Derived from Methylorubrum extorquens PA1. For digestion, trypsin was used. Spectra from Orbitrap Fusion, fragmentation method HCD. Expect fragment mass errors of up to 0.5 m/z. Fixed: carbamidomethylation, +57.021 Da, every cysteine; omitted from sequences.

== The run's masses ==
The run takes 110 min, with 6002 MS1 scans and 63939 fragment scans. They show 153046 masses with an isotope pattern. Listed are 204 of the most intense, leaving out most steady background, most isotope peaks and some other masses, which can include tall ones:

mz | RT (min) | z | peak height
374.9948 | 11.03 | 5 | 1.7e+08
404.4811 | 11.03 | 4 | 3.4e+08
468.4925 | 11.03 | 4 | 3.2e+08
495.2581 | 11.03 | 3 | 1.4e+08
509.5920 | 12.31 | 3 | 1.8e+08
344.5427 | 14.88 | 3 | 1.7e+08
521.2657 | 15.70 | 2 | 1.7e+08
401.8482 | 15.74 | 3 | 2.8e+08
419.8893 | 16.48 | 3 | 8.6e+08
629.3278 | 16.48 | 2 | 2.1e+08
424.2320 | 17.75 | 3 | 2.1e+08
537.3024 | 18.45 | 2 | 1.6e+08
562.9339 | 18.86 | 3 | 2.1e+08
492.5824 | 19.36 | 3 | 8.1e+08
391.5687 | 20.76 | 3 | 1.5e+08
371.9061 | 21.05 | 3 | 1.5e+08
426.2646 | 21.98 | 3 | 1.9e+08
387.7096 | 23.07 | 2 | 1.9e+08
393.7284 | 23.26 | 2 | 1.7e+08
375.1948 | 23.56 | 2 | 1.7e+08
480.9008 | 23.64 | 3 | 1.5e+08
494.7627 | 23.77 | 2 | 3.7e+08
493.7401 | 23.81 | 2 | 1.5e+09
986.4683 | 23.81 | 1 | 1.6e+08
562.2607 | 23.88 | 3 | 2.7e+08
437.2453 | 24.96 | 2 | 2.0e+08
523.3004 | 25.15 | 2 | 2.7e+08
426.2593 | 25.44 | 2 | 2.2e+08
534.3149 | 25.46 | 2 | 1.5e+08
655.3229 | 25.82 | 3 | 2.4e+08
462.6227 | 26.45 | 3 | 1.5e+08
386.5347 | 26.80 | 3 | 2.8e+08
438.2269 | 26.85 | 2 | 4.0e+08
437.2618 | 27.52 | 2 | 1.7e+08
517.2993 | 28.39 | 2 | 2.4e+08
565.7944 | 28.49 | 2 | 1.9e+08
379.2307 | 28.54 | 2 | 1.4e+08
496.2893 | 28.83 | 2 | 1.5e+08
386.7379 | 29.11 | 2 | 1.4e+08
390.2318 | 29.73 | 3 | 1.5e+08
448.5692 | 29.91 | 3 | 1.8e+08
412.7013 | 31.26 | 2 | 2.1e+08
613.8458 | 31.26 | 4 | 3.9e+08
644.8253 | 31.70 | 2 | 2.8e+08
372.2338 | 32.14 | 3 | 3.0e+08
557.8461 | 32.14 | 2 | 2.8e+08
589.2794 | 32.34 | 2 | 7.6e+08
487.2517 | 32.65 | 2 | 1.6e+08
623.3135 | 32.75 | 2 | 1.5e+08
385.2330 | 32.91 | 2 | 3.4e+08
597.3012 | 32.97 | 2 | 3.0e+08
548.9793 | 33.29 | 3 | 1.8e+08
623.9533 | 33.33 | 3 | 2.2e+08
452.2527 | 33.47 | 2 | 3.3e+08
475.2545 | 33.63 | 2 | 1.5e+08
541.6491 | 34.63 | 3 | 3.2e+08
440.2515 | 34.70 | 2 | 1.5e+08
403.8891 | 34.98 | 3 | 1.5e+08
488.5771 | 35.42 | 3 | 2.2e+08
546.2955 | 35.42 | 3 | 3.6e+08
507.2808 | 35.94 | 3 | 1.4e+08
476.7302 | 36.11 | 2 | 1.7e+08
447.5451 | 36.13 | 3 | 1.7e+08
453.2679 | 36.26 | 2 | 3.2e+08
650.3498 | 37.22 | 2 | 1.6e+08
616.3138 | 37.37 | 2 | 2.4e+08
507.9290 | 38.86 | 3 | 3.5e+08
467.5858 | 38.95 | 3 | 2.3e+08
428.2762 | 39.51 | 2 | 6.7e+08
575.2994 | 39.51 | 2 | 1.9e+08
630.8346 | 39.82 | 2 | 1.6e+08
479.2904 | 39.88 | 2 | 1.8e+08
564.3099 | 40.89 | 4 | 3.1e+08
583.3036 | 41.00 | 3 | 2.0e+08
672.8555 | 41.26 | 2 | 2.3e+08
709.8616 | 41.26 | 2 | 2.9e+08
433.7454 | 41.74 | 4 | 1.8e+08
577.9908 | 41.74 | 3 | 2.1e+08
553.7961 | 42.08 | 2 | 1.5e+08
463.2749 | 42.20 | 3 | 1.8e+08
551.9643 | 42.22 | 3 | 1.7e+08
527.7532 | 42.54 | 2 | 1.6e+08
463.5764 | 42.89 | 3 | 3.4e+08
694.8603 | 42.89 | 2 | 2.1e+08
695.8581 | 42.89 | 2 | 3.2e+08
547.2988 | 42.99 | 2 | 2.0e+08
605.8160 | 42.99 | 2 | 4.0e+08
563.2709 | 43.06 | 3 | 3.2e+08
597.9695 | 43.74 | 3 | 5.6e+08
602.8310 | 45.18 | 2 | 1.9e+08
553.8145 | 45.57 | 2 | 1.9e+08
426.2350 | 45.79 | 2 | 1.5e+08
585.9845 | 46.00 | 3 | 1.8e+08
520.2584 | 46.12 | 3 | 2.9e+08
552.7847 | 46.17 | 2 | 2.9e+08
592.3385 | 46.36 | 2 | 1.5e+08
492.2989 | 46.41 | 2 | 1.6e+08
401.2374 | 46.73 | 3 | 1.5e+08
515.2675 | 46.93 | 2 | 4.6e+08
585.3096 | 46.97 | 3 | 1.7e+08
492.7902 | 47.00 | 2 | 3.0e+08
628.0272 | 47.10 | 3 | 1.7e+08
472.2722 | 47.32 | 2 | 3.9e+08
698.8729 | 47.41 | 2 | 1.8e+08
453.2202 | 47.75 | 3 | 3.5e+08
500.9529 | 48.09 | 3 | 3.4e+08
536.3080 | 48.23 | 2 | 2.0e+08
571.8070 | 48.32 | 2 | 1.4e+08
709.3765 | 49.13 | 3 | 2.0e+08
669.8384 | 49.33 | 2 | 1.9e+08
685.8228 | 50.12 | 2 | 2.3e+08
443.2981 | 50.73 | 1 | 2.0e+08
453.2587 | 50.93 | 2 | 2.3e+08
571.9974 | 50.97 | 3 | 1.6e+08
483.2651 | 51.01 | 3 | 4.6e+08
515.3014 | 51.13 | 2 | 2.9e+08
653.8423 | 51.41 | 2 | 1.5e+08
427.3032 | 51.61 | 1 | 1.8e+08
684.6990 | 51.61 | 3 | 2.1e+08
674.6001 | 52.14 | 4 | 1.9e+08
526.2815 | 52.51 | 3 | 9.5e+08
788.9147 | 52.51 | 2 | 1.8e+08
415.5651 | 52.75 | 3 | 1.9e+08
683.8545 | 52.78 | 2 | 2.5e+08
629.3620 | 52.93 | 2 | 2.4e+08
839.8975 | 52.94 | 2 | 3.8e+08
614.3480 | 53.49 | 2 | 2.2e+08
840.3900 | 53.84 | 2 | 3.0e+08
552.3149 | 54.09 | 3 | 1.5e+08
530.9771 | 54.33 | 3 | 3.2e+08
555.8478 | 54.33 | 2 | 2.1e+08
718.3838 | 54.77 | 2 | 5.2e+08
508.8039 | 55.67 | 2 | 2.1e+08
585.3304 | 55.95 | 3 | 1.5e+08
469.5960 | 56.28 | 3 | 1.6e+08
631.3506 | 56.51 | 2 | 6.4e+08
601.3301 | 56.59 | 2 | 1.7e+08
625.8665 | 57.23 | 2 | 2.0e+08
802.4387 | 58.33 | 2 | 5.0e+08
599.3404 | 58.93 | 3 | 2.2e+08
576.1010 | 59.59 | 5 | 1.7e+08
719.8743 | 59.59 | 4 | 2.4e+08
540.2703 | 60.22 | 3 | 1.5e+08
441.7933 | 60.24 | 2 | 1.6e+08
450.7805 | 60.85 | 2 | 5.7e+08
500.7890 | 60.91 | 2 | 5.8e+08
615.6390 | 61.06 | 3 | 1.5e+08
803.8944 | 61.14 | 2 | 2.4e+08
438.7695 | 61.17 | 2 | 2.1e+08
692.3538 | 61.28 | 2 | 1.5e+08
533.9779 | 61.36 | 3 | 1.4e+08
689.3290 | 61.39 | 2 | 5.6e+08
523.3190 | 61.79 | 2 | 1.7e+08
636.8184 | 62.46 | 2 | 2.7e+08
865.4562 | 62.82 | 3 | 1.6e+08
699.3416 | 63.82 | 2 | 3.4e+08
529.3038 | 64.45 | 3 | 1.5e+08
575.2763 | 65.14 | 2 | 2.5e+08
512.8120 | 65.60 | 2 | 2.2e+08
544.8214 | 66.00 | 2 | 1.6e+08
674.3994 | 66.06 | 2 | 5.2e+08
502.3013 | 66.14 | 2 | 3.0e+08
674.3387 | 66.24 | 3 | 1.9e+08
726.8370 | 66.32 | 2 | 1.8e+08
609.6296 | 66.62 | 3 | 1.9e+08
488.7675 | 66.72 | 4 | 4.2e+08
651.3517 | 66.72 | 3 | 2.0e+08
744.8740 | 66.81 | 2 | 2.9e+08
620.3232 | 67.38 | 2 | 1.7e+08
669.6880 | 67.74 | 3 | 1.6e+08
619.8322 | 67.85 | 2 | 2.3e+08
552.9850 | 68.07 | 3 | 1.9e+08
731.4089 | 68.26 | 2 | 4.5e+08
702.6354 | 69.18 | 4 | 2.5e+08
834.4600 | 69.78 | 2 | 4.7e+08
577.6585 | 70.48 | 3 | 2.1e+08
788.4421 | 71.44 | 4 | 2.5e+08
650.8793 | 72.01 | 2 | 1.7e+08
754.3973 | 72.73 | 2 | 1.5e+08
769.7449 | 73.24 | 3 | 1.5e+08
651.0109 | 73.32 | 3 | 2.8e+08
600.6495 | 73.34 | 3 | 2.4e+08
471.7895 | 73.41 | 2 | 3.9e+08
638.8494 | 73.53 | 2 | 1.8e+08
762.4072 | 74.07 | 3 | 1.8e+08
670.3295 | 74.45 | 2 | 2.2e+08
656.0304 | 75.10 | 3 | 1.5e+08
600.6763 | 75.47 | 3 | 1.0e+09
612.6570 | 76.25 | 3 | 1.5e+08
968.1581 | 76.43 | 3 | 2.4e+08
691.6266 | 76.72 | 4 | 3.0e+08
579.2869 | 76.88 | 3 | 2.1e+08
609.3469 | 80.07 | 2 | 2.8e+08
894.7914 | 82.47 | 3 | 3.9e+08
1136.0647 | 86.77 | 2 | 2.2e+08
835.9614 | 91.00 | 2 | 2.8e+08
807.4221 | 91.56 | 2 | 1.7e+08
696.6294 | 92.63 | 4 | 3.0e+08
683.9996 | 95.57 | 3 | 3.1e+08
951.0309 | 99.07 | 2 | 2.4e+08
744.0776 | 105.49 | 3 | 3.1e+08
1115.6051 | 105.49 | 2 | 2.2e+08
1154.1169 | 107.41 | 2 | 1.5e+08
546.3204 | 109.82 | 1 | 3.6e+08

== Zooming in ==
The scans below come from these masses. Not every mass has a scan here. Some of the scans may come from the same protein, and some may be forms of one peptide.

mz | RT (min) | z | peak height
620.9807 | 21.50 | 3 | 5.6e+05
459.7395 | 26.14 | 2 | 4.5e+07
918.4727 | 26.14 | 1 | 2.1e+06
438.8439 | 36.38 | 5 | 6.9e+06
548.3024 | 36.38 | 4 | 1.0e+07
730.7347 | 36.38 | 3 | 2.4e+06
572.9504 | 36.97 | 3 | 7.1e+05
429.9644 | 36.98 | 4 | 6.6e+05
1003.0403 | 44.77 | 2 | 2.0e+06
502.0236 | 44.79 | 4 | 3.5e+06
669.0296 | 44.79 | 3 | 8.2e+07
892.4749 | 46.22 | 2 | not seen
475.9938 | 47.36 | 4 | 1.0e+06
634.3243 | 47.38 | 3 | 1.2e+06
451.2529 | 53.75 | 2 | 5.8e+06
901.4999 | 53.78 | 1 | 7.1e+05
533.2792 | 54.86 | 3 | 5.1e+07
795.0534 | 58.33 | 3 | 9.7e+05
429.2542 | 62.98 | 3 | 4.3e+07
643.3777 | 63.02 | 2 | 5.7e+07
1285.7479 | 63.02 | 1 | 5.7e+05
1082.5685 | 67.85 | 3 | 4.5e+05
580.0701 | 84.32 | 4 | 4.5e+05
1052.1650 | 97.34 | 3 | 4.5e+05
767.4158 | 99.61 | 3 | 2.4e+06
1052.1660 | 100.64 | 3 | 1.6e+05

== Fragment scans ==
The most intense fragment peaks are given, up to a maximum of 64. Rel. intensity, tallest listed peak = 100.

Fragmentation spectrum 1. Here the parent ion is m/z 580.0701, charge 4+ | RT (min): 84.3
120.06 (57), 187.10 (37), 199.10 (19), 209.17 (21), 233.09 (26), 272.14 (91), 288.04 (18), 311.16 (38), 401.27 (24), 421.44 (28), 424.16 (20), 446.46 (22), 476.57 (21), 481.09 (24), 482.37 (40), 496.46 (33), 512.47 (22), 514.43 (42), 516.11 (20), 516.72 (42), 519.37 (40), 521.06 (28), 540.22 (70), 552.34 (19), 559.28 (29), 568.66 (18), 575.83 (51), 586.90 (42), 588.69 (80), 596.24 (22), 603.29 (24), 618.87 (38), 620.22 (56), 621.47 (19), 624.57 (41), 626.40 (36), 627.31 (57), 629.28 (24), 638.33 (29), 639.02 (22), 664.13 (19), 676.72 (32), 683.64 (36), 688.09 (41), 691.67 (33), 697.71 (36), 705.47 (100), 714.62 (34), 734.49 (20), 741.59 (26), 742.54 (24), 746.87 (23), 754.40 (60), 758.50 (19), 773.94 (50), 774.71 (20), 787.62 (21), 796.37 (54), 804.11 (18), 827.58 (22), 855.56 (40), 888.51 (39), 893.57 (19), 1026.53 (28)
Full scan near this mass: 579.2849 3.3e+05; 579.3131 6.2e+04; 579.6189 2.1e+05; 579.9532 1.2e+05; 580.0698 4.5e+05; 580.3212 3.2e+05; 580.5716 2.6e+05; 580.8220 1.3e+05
Peak assignments:
120.06: F immonium
272.14: y2
401.27: y3
424.16: b5-NH3
514.43: y4
516.11: y13^3
540.22: b11^2
575.83: parent-H2O^4
620.22: y10^2
626.40: y16^3
627.31: y5
664.13: y17^3
676.72: y11^2
688.09: y18^3
741.59: y6
888.51: y7
893.57: b17-H2O^2
Call: QGAALLFAHGLNVHFNLIEPR
Assignment confidence: 99%
Protein: Ketol-acid reductoisomerase (NADP(+)) (ilvC, A9VZF3, Methylorubrum extorquens)

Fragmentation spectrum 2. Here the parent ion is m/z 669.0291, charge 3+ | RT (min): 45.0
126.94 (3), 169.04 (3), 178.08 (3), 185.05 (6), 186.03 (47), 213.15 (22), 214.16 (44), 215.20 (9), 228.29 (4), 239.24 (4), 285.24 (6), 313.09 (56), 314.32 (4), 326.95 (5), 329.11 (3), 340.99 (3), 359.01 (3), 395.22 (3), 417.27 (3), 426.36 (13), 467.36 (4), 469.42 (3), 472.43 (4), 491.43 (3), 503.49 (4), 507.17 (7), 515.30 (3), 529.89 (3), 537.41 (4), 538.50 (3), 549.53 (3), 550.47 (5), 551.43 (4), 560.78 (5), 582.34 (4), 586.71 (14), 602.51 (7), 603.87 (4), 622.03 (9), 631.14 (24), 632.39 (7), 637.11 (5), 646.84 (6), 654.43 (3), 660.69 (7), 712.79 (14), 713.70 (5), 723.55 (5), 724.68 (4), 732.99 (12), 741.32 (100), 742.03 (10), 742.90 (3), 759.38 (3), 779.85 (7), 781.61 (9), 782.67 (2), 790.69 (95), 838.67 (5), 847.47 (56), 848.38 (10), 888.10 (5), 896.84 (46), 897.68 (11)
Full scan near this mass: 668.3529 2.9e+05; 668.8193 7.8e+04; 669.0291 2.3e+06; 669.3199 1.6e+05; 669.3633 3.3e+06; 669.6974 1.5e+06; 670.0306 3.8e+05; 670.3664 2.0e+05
Peak assignments:
186.03: a2
214.16: b2
285.24: a3
313.09: b3
426.36: b4
515.30: y4
582.34: b6
586.71: y5
602.51: y11^2
622.03: y12-H2O^2
631.14: y12^2 or y18^3
712.79: y13^2
723.55: y6
741.32: y14^2
781.61: y15-H2O^2
790.69: y15^2
896.84: y17^2
Call: NVVIVGYGSQGHAHALNLR
Assignment confidence: 99%
Protein: Ketol-acid reductoisomerase (NADP(+)) (ilvC, A9VZF3, Methylorubrum extorquens)

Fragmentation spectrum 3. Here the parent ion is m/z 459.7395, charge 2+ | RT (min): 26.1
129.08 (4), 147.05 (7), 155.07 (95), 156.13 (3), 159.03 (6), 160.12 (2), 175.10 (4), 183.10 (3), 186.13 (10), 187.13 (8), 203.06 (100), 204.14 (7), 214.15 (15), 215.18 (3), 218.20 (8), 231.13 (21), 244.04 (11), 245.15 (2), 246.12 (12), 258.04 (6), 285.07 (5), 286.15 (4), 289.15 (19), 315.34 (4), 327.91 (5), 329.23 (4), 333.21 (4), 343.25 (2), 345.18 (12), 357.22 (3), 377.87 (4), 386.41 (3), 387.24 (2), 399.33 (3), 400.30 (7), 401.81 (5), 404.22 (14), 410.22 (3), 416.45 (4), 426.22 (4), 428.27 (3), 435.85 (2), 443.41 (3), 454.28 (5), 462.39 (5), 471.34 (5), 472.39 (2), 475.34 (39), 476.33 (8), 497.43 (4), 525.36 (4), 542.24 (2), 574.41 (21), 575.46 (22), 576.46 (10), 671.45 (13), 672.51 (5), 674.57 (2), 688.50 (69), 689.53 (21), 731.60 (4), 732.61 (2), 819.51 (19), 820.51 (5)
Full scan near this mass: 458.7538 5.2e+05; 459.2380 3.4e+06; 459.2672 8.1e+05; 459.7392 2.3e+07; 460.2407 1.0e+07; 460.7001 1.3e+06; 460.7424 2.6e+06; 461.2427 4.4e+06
Peak assignments:
147.05: y1
203.06: a2
218.20: y2
231.13: b2
289.15: y3
345.18: b3
404.22: y4
426.22: b4-H2O
475.34: y5
476.33: y5 iso1
497.43: b5-H2O
574.41: y6
671.45: y7-NH3
672.51: y7-NH3 iso1
688.50: y7
689.53: y7 iso1
819.51: y8
820.51: y8 iso1
Call: VMNVADAAK
Assignment confidence: 99%
Protein: Ketol-acid reductoisomerase (NADP(+)) (ilvC, A9VZF3, Methylorubrum extorquens)

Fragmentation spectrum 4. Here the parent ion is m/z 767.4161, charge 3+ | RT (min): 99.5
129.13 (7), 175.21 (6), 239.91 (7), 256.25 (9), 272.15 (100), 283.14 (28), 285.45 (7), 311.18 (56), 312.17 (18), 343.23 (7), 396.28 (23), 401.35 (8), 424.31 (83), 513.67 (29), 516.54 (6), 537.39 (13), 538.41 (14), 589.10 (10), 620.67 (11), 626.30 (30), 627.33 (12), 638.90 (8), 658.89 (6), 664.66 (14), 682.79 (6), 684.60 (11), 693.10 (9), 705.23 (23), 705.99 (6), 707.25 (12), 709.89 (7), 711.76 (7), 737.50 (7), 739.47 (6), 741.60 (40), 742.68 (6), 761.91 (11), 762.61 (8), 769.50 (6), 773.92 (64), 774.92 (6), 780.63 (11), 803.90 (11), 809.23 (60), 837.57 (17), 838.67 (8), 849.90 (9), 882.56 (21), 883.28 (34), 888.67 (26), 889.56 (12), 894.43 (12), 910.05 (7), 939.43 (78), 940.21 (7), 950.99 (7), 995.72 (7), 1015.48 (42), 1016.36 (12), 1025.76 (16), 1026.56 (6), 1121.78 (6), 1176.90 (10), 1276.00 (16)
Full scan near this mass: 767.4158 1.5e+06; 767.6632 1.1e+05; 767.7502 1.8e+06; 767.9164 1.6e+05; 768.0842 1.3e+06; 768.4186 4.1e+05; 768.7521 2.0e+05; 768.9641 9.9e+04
Relative to scan 1, the neutral mass is about 17.02 Da lighter. Shared peaks include that scan's y2, y3, y6 and y7.
Peak assignments:
175.21: y1
272.15: y2
311.18: b4
396.28: a5
401.35: y3
424.31: b5
513.67: y8^2
537.39: b6
589.10: b12^2 or y15^3
684.60: b7
705.23: y12^2
707.25: b14^2
711.76: y19^3
737.50: b8-H2O
741.60: y6
742.68: y6 iso1
780.63: b15^2
809.23: y14^2
837.57: b16^2
882.56: y15^2
888.67: y7
889.56: y7 iso1
894.43: b17^2
939.43: y16^2
950.99: b18^2
995.72: y17^2
1015.48: b19^2
1025.76: y8
1176.90: b12
1276.00: b13
Call: (-17.03)-QGAALLFAHGLNVHFNLIEPR
Assignment confidence: 99%
Protein: Ketol-acid reductoisomerase (NADP(+)) (ilvC, A9VZF3, Methylorubrum extorquens)

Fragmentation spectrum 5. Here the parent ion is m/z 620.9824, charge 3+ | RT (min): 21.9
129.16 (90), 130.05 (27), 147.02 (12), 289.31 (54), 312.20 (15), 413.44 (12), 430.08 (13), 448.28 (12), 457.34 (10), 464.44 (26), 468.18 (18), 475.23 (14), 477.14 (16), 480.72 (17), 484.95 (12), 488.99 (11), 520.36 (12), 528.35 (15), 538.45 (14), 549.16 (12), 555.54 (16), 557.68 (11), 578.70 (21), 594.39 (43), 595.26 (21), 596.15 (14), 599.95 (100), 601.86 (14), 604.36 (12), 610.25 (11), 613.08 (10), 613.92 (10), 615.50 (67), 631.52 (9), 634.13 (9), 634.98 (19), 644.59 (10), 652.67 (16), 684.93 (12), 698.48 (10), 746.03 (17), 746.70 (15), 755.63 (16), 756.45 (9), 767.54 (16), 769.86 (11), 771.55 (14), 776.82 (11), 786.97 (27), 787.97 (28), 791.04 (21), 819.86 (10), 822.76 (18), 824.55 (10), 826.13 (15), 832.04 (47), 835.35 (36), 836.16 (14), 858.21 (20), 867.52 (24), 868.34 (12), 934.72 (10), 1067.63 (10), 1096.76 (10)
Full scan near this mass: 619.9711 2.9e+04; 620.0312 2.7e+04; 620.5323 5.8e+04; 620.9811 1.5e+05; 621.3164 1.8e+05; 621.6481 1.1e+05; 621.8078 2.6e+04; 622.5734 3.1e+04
Compared with scan 3, the neutral mass is about 942.46 Da heavier. Recurring here: that scan's y1, y3 and y5.
Peak assignments:
129.16: y1-H2O
147.02: y1
289.31: y3
312.20: b3-NH3
448.28: b4-H2O
464.44: b8^2
468.18: y9^2
475.23: y5
644.59: b11^2
684.93: b12-H2O^2
698.48: y13^2
786.97: b14^2
835.35: y8
836.16: y8 iso1
858.21: b16^2 or y16-H2O^2
Call: KAEHEGFKVM(+15.99)NVADAAK
Assignment confidence: 99%
Protein: Ketol-acid reductoisomerase (NADP(+)) (ilvC, A9VZF3, Methylorubrum extorquens)

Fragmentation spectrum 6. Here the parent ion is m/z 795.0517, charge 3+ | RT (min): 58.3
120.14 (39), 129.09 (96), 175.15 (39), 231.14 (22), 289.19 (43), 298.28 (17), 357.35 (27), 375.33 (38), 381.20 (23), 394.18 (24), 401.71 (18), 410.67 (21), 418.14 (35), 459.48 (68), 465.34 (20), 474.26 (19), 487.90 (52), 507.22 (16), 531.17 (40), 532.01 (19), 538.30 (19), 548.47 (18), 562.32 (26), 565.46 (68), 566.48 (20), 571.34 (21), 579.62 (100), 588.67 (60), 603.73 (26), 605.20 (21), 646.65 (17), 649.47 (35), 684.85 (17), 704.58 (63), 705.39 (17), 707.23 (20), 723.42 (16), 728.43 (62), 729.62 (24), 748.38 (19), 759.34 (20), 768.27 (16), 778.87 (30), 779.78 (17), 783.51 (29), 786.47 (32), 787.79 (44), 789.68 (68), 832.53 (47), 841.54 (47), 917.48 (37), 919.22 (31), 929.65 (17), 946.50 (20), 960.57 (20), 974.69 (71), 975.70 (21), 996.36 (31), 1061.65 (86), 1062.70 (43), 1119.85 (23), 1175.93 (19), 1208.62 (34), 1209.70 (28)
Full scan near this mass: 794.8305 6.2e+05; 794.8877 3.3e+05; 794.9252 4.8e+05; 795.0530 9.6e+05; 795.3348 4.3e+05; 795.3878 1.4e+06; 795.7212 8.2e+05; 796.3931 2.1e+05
Peak assignments: none made
Call: not identified

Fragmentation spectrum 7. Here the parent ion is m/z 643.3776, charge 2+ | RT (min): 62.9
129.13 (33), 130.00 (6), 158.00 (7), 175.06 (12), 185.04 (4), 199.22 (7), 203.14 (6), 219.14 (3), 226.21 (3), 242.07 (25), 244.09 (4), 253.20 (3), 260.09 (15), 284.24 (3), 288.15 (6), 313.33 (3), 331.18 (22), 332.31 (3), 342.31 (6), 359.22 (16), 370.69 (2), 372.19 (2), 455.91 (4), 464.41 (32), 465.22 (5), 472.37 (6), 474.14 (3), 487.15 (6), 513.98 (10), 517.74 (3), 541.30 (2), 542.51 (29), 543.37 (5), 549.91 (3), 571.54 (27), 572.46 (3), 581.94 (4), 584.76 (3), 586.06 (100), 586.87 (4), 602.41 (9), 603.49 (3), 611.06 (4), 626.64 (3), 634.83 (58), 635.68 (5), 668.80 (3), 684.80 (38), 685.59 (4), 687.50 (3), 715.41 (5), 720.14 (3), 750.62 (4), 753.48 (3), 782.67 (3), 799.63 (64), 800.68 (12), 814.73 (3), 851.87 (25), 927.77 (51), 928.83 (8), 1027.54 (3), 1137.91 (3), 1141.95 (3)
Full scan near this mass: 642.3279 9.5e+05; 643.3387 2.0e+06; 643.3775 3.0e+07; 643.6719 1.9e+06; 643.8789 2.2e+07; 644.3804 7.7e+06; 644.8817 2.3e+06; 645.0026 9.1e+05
Peak assignments:
175.06: y1 or a2
185.04: b2-H2O
203.14: b2
242.07: b3-H2O
260.09: b3
288.15: y2
331.18: a4
359.22: b4 or y3
464.41: y8^2 or b9^2
472.37: y4
513.98: y9^2
542.51: y10^2
571.54: y5
572.46: y5 iso1
586.06: y11^2
602.41: b6
603.49: b6 iso1
634.83: parent-H2O^2
684.80: y6
715.41: b7
799.63: y7
800.68: y7 iso1
927.77: y8
928.83: y8 iso1
Call: DSGVKDIVIALR
Assignment confidence: 99%
Protein: Ketol-acid reductoisomerase (NADP(+)) (ilvC, A9VZF3, Methylorubrum extorquens)

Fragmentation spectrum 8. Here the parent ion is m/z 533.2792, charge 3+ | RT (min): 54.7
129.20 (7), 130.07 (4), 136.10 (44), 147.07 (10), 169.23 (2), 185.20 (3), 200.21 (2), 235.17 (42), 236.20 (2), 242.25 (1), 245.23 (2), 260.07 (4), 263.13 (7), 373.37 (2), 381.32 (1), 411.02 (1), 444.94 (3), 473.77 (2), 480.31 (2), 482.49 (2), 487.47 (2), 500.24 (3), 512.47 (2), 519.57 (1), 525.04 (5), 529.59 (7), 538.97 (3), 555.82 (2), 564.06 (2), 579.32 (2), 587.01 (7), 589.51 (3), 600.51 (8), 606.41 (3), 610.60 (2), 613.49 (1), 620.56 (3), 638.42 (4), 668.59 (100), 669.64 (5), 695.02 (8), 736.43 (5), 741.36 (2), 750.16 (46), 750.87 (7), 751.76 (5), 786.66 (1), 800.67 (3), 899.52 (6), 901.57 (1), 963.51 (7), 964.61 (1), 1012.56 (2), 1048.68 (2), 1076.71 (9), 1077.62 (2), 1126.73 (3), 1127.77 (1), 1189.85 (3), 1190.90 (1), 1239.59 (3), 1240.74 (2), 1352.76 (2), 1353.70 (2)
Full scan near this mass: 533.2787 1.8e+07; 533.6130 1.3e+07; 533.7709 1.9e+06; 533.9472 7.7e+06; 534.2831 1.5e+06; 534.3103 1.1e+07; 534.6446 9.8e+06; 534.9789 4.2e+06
Peak assignments:
129.20: y1-H2O
136.10: Y immonium
147.07: y1
235.17: a2
260.07: y2
263.13: b2
487.47: y4
529.59: y9^2
587.01: y10^2
600.51: y5
668.59: y11^2
750.16: y12^2
901.57: y8
Call: VYYDRDADLNLIK
Assignment confidence: 99%
Protein: Ketol-acid reductoisomerase (NADP(+)) (ilvC, A9VZF3, Methylorubrum extorquens)

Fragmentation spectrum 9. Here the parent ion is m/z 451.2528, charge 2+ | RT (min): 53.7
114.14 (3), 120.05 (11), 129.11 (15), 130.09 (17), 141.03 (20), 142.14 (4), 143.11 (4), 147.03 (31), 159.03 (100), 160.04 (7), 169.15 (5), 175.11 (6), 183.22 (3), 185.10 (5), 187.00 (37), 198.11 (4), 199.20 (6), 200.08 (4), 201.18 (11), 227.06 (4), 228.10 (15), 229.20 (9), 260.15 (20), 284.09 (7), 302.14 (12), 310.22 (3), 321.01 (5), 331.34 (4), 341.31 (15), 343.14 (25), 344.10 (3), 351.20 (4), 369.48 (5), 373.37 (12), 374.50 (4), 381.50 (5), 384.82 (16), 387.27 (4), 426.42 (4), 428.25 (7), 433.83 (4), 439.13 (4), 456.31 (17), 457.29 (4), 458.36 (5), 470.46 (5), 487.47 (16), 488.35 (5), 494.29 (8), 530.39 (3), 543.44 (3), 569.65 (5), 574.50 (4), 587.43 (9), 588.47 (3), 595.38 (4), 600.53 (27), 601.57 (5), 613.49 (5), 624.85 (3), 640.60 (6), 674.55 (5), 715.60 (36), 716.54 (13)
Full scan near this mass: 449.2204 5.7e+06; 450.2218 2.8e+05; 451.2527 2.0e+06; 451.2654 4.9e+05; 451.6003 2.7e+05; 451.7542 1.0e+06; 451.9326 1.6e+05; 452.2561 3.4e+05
Against scan 8, this peptide measures about 696.32 Da lighter. Shared peaks include that scan's y1, y2, y4 and y5.
Peak assignments:
129.11: y1-H2O
130.09: y1-NH3
147.03: y1
159.03: a2
169.15: b2-H2O
187.00: b2
260.15: y2
284.09: b3-H2O
302.14: b3
373.37: y3
374.50: y3 iso1
487.47: y4
488.35: y4 iso1
600.53: y5
601.57: y5 iso1
715.60: y6
716.54: y6 iso1
Call: DADLNLIK
Assignment confidence: 95%
Protein: Ketol-acid reductoisomerase (NADP(+)) (ilvC, A9VZF3, Methylorubrum extorquens)

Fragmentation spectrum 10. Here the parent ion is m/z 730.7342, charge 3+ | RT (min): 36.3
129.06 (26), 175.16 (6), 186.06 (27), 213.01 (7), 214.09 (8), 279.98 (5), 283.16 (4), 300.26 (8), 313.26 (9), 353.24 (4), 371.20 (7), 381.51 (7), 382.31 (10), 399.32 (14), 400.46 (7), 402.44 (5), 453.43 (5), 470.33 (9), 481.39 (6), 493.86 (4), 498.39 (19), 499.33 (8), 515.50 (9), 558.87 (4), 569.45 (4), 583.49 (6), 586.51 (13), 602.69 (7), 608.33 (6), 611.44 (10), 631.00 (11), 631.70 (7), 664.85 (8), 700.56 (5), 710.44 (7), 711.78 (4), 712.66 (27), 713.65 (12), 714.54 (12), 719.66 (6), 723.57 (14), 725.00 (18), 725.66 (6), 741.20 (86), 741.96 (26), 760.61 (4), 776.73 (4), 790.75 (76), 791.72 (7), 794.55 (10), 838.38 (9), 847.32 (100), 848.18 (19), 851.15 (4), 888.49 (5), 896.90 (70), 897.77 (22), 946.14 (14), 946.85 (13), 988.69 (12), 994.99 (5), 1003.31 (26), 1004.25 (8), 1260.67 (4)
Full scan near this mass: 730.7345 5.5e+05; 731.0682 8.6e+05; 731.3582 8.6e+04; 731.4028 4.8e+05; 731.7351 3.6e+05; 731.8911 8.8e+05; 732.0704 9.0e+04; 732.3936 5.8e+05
Against scan 2, the neutral mass is about 185.12 Da heavier. Shared peaks include scan 2's y4, y5, y6, y11^2, y13^2, y14^2, y15^2 and y17^2. Moved by the same mass: scan 2's b2 to 399.32 (b4 here), b3 to 498.39 (b5 here), b4 to 611.44 (b6 here).
Peak assignments:
175.16: y1
186.06: b2
283.16: b3-NH3
300.26: b3
382.31: b4-NH3
399.32: b4
402.44: y3
481.39: b5-NH3
498.39: b5
499.33: b5 iso1
515.50: y4
558.87: y10^2
569.45: y5-NH3
583.49: a6
586.51: y5
602.69: y11^2
611.44: b6
710.44: b7
712.66: y13^2
723.57: y6
725.00: parent-H2O^3
741.20: y14^2
790.75: y15^2
794.55: y7
847.32: y16^2
896.90: y17^2
946.14: y18^2
988.69: y9
1003.31: y19^2
1260.67: y12
Call: GKNVVIVGYGSQGHAHALNLR
Assignment confidence: 99%
Protein: Ketol-acid reductoisomerase (NADP(+)) (ilvC, A9VZF3, Methylorubrum extorquens)

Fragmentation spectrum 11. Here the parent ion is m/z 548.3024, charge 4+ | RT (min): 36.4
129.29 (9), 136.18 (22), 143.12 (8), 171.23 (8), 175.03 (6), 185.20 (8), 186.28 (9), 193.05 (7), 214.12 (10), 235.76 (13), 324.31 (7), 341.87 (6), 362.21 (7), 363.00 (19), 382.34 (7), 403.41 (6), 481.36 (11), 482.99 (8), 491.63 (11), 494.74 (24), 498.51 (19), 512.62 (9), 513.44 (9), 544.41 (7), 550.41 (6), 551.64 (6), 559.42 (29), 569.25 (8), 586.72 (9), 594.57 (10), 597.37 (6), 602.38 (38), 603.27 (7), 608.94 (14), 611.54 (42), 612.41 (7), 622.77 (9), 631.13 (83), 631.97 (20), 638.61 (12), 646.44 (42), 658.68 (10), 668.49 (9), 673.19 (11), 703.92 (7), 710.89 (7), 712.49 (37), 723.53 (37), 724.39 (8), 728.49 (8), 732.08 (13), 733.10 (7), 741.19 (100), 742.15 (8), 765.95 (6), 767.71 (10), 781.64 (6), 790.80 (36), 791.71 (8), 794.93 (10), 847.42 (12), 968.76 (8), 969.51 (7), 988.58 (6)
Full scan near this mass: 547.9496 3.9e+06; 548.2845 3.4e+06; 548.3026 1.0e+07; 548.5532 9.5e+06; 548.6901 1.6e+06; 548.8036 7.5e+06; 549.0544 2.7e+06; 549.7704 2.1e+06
The same neutral mass as scan 10, in a different charge state and at about the same time. The peaks in common include that scan's b6, y5, y6, y9, y13^2, y14^2, y15^2 and y16^2.
Peak assignments:
136.18: Y immonium
186.28: b2
382.34: b4-NH3
481.36: b5-NH3
494.74: b10^2 or y14^3
498.51: b5
586.72: y5
594.57: b6-NH3
611.54: b6
612.41: b6 iso1
631.13: y12^2
673.19: b20^3
712.49: y13^2
723.53: y6
724.39: y6 iso1
732.08: y14-H2O^2
741.19: y14^2
767.71: b8
781.64: y15-H2O^2
790.80: y15^2
847.42: y16^2
988.58: y9
Call: GKNVVIVGYGSQGHAHALNLR
Assignment confidence: 99%
Protein: Ketol-acid reductoisomerase (NADP(+)) (ilvC, A9VZF3, Methylorubrum extorquens)

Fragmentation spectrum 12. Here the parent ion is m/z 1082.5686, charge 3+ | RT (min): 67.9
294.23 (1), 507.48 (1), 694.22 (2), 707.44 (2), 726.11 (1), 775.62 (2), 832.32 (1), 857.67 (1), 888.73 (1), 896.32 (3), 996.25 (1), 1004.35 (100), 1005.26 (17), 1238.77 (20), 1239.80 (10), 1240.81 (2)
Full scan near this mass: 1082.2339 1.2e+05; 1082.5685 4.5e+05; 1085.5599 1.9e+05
Peak assignments:
1004.35: b19^2
1238.77: y10
1239.80: y10 iso1
Call: ESLEPNMKQGAALLFAHGLNVHFNLIEPR
Assignment confidence: 60%
Not ruled out: something else (confidence 40%)
Protein: Ketol-acid reductoisomerase (NADP(+)) (ilvC, A9VZF3, Methylorubrum extorquens), if the peptide is right

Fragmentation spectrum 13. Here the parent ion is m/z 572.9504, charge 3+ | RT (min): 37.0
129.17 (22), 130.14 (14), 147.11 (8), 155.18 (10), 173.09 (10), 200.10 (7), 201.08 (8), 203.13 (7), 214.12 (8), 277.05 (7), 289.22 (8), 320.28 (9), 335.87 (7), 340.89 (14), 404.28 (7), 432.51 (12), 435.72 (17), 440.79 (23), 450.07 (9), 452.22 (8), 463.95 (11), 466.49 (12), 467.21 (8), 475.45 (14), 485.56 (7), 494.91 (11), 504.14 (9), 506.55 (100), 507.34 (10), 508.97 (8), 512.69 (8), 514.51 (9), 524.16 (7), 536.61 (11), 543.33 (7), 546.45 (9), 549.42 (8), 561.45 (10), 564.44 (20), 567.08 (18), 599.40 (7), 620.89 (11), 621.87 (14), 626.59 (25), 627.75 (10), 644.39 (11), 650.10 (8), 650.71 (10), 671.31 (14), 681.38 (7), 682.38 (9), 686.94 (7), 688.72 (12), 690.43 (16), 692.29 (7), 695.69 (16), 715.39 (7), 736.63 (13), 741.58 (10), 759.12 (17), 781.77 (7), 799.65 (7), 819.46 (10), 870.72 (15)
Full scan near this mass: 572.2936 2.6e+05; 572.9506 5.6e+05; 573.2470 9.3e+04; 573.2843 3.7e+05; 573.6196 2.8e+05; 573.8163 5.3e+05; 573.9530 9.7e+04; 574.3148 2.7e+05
Relative to scan 3, the neutral mass is about 798.36 Da heavier. Shared peaks include that scan's y1, y3, y4, y5 and y8.
Peak assignments:
147.11: y1
289.22: y3
320.28: b3-H2O
404.28: y4
450.07: b8^2
467.21: b4
475.45: y5
506.55: y14^3 or b9-H2O^2
621.87: b11^2
671.31: b6
690.43: y13^2
759.12: y14^2
799.65: b7
819.46: y8
Call: AEHEGFKVMNVADAAK
Assignment confidence: 99%
Protein: Ketol-acid reductoisomerase (NADP(+)) (ilvC, A9VZF3, Methylorubrum extorquens)

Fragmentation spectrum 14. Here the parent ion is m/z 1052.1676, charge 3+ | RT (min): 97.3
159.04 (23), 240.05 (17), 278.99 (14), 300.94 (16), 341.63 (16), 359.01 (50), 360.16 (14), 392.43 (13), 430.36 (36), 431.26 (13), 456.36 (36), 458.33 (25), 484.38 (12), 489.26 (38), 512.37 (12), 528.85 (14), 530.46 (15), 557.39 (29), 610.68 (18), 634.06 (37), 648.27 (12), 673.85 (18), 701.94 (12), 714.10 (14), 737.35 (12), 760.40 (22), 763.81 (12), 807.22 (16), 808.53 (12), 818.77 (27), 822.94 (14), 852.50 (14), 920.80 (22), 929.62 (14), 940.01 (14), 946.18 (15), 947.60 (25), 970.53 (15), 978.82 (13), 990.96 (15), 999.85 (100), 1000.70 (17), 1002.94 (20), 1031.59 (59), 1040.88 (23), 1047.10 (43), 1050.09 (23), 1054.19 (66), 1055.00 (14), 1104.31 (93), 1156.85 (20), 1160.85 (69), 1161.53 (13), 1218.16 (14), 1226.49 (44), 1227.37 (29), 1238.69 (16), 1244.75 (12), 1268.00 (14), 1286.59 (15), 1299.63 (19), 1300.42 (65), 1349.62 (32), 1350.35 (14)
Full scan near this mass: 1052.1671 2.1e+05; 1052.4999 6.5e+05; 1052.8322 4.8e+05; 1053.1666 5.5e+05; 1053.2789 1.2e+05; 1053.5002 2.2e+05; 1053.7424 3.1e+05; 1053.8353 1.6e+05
Peak assignments:
359.01: b3
360.16: b3 iso1
392.43: y3
458.33: b4
489.26: y4
557.39: b5
929.62: y8-H2O
947.60: y8 or y16^2
1031.59: b18-H2O^2 or b9-H2O
1040.88: b18^2
1104.31: y19^2
1160.85: y20^2
1226.49: y21^2
1238.69: y10
1299.63: y22^2
1349.62: y23^2
Call: WGDVVM(+15.99)MLTPDELQGDIYKESLEPNMK
Assignment confidence: 65%
Not ruled out: WGDVVMM(+15.99)LTPDELQGDIYKESLEPNMK (confidence 25%)
Protein: Ketol-acid reductoisomerase (NADP(+)) (ilvC, A9VZF3, Methylorubrum extorquens)

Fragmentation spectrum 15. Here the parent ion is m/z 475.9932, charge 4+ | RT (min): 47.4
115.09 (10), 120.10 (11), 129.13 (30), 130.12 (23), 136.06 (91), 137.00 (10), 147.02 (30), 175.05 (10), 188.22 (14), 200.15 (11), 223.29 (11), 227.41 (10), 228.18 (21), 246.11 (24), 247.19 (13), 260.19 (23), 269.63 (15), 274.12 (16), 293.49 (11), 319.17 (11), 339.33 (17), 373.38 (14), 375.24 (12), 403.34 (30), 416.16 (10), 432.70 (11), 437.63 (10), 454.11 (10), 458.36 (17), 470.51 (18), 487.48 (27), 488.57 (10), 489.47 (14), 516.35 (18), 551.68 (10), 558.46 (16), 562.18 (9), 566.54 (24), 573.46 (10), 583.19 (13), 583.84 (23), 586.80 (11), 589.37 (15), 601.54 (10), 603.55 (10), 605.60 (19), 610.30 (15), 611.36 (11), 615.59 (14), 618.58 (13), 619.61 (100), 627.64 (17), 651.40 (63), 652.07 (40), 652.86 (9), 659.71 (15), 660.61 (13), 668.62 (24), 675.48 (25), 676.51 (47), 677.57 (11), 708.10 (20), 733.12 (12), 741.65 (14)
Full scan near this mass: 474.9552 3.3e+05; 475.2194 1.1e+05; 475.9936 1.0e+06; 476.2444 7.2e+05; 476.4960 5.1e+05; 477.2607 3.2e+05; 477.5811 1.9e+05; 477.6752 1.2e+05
Against scan 8, the neutral mass is about 303.13 Da heavier. The peaks in common include scan 8's y1, y2, y4 and y11^2.
Peak assignments:
120.10: a1
129.13: y1-H2O
136.06: Y immonium
147.02: y1
260.19: y2
373.38: y3
375.24: a3
403.34: b3
487.48: y4
488.57: y4 iso1
558.46: b8^2
651.40: b10^2
668.62: y11^2
708.10: b11^2
Call: M(+15.99)RVYYDRDADLNLIK
Assignment confidence: 95%
Protein: Ketol-acid reductoisomerase (NADP(+)) (ilvC, A9VZF3, Methylorubrum extorquens)

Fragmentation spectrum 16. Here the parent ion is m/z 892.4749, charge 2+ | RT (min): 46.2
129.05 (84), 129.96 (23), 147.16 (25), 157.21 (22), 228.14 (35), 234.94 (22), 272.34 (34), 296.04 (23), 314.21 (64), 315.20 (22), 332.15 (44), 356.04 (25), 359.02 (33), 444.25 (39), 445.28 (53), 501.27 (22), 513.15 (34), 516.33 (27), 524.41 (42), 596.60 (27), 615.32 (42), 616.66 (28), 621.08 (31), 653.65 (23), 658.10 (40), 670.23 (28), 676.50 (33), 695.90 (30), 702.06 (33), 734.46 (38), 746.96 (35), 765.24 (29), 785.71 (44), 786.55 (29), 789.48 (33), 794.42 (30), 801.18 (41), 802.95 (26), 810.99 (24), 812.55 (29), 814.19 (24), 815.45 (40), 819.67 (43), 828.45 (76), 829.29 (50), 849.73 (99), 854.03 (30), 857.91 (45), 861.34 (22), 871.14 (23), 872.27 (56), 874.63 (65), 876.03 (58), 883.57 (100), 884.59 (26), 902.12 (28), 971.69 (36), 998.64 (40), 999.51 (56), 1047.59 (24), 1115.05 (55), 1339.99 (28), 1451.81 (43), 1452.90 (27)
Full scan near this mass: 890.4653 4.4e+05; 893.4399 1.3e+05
Peak assignments:
147.16: y1
332.15: y3
445.28: y4
670.23: b11^2
785.71: y7
786.55: y7 iso1
794.42: b6-H2O
812.55: b6
971.69: y9
998.64: b8
1339.99: y12-H2O
1451.81: b12
1452.90: b12 iso1
Call: VYYDRDADLNLIKGK picked at isotope +1
Assignment confidence: 80%
Not ruled out: something else (confidence 20%)
Protein: Ketol-acid reductoisomerase (NADP(+)) (ilvC, A9VZF3, Methylorubrum extorquens), if the peptide is right

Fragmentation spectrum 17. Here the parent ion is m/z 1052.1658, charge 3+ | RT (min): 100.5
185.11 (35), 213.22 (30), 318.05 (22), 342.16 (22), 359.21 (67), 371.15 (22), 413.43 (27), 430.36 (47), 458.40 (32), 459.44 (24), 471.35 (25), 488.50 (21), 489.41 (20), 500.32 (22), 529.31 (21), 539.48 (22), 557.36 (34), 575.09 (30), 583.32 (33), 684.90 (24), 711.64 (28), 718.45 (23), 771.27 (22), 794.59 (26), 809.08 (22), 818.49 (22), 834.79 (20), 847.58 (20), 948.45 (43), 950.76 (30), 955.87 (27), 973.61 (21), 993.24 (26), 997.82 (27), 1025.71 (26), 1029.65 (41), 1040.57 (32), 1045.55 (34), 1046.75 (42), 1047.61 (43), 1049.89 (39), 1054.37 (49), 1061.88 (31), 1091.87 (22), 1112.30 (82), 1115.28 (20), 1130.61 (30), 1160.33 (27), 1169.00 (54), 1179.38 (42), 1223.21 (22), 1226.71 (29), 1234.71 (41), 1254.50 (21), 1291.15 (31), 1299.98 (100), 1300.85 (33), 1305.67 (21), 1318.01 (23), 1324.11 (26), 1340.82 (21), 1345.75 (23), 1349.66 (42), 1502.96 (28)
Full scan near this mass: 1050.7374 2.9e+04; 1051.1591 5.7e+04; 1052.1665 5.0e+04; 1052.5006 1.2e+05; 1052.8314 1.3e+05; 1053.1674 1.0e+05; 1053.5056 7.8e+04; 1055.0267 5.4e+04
Peak assignments:
318.05: y5^2
359.21: b3
458.40: b4
529.31: a5
557.36: b5
834.79: y14^2
955.87: y16^2
1061.88: y18^2
1112.30: y19^2
1130.61: b10
1169.00: y20^2
1254.50: y10
1299.98: y22^2
Call: WGDVVMMLTPDELQGDIYKESLEPNM(+15.99)K
Assignment confidence: 65%
Not ruled out: WGDVVMM(+15.99)LTPDELQGDIYKESLEPNMK (confidence 15%); WGDVVM(+15.99)MLTPDELQGDIYKESLEPNMK (confidence 10%)
Protein: Ketol-acid reductoisomerase (NADP(+)) (ilvC, A9VZF3, Methylorubrum extorquens)

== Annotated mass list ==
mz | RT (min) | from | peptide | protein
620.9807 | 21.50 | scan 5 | KAEHEGFKVM(+15.99)NVADAAK | ilvC
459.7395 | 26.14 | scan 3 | VMNVADAAK | ilvC
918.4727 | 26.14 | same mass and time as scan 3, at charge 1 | VMNVADAAK | ilvC
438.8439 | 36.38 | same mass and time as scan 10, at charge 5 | GKNVVIVGYGSQGHAHALNLR | ilvC
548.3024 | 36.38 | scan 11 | GKNVVIVGYGSQGHAHALNLR | ilvC
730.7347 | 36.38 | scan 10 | GKNVVIVGYGSQGHAHALNLR | ilvC
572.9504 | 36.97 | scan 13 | AEHEGFKVMNVADAAK | ilvC
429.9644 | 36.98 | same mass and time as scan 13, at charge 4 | AEHEGFKVMNVADAAK | ilvC
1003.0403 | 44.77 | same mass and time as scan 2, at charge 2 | NVVIVGYGSQGHAHALNLR | ilvC
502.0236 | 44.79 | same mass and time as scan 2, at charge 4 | NVVIVGYGSQGHAHALNLR | ilvC
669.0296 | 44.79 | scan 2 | NVVIVGYGSQGHAHALNLR | ilvC
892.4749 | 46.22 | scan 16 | VYYDRDADLNLIKGK picked at isotope +1 (uncertain) | ilvC, if the peptide is right
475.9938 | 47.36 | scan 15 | M(+15.99)RVYYDRDADLNLIK | ilvC
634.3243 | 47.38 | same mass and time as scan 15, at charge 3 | M(+15.99)RVYYDRDADLNLIK | ilvC
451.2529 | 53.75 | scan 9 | DADLNLIK | ilvC
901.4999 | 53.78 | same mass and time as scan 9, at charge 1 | DADLNLIK | ilvC
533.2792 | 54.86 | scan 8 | VYYDRDADLNLIK | ilvC
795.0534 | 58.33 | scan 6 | not assigned | -
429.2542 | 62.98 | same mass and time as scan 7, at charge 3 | DSGVKDIVIALR | ilvC
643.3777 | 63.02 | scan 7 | DSGVKDIVIALR | ilvC
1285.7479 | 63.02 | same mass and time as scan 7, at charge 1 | DSGVKDIVIALR | ilvC
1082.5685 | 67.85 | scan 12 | ESLEPNMKQGAALLFAHGLNVHFNLIEPR (uncertain) | ilvC, if the peptide is right
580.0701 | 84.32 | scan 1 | QGAALLFAHGLNVHFNLIEPR | ilvC
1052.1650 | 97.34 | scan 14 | WGDVVM(+15.99)MLTPDELQGDIYKESLEPNMK (site uncertain) | ilvC
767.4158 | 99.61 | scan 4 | (-17.03)-QGAALLFAHGLNVHFNLIEPR | ilvC
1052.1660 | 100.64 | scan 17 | WGDVVMMLTPDELQGDIYKESLEPNM(+15.99)K (site uncertain) | ilvC

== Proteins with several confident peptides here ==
- Scans 1, 2, 3, 4, 5, 7, 8, 9, 10, 11, 13, 14, 15 and 17: 11 peptides of Ketol-acid reductoisomerase (NADP(+)) (ilvC, A9VZF3, Methylorubrum extorquens). These scans cover residues 1-48 and 56-120 of its 339 residues. Scans 12 and 16 may belong here too.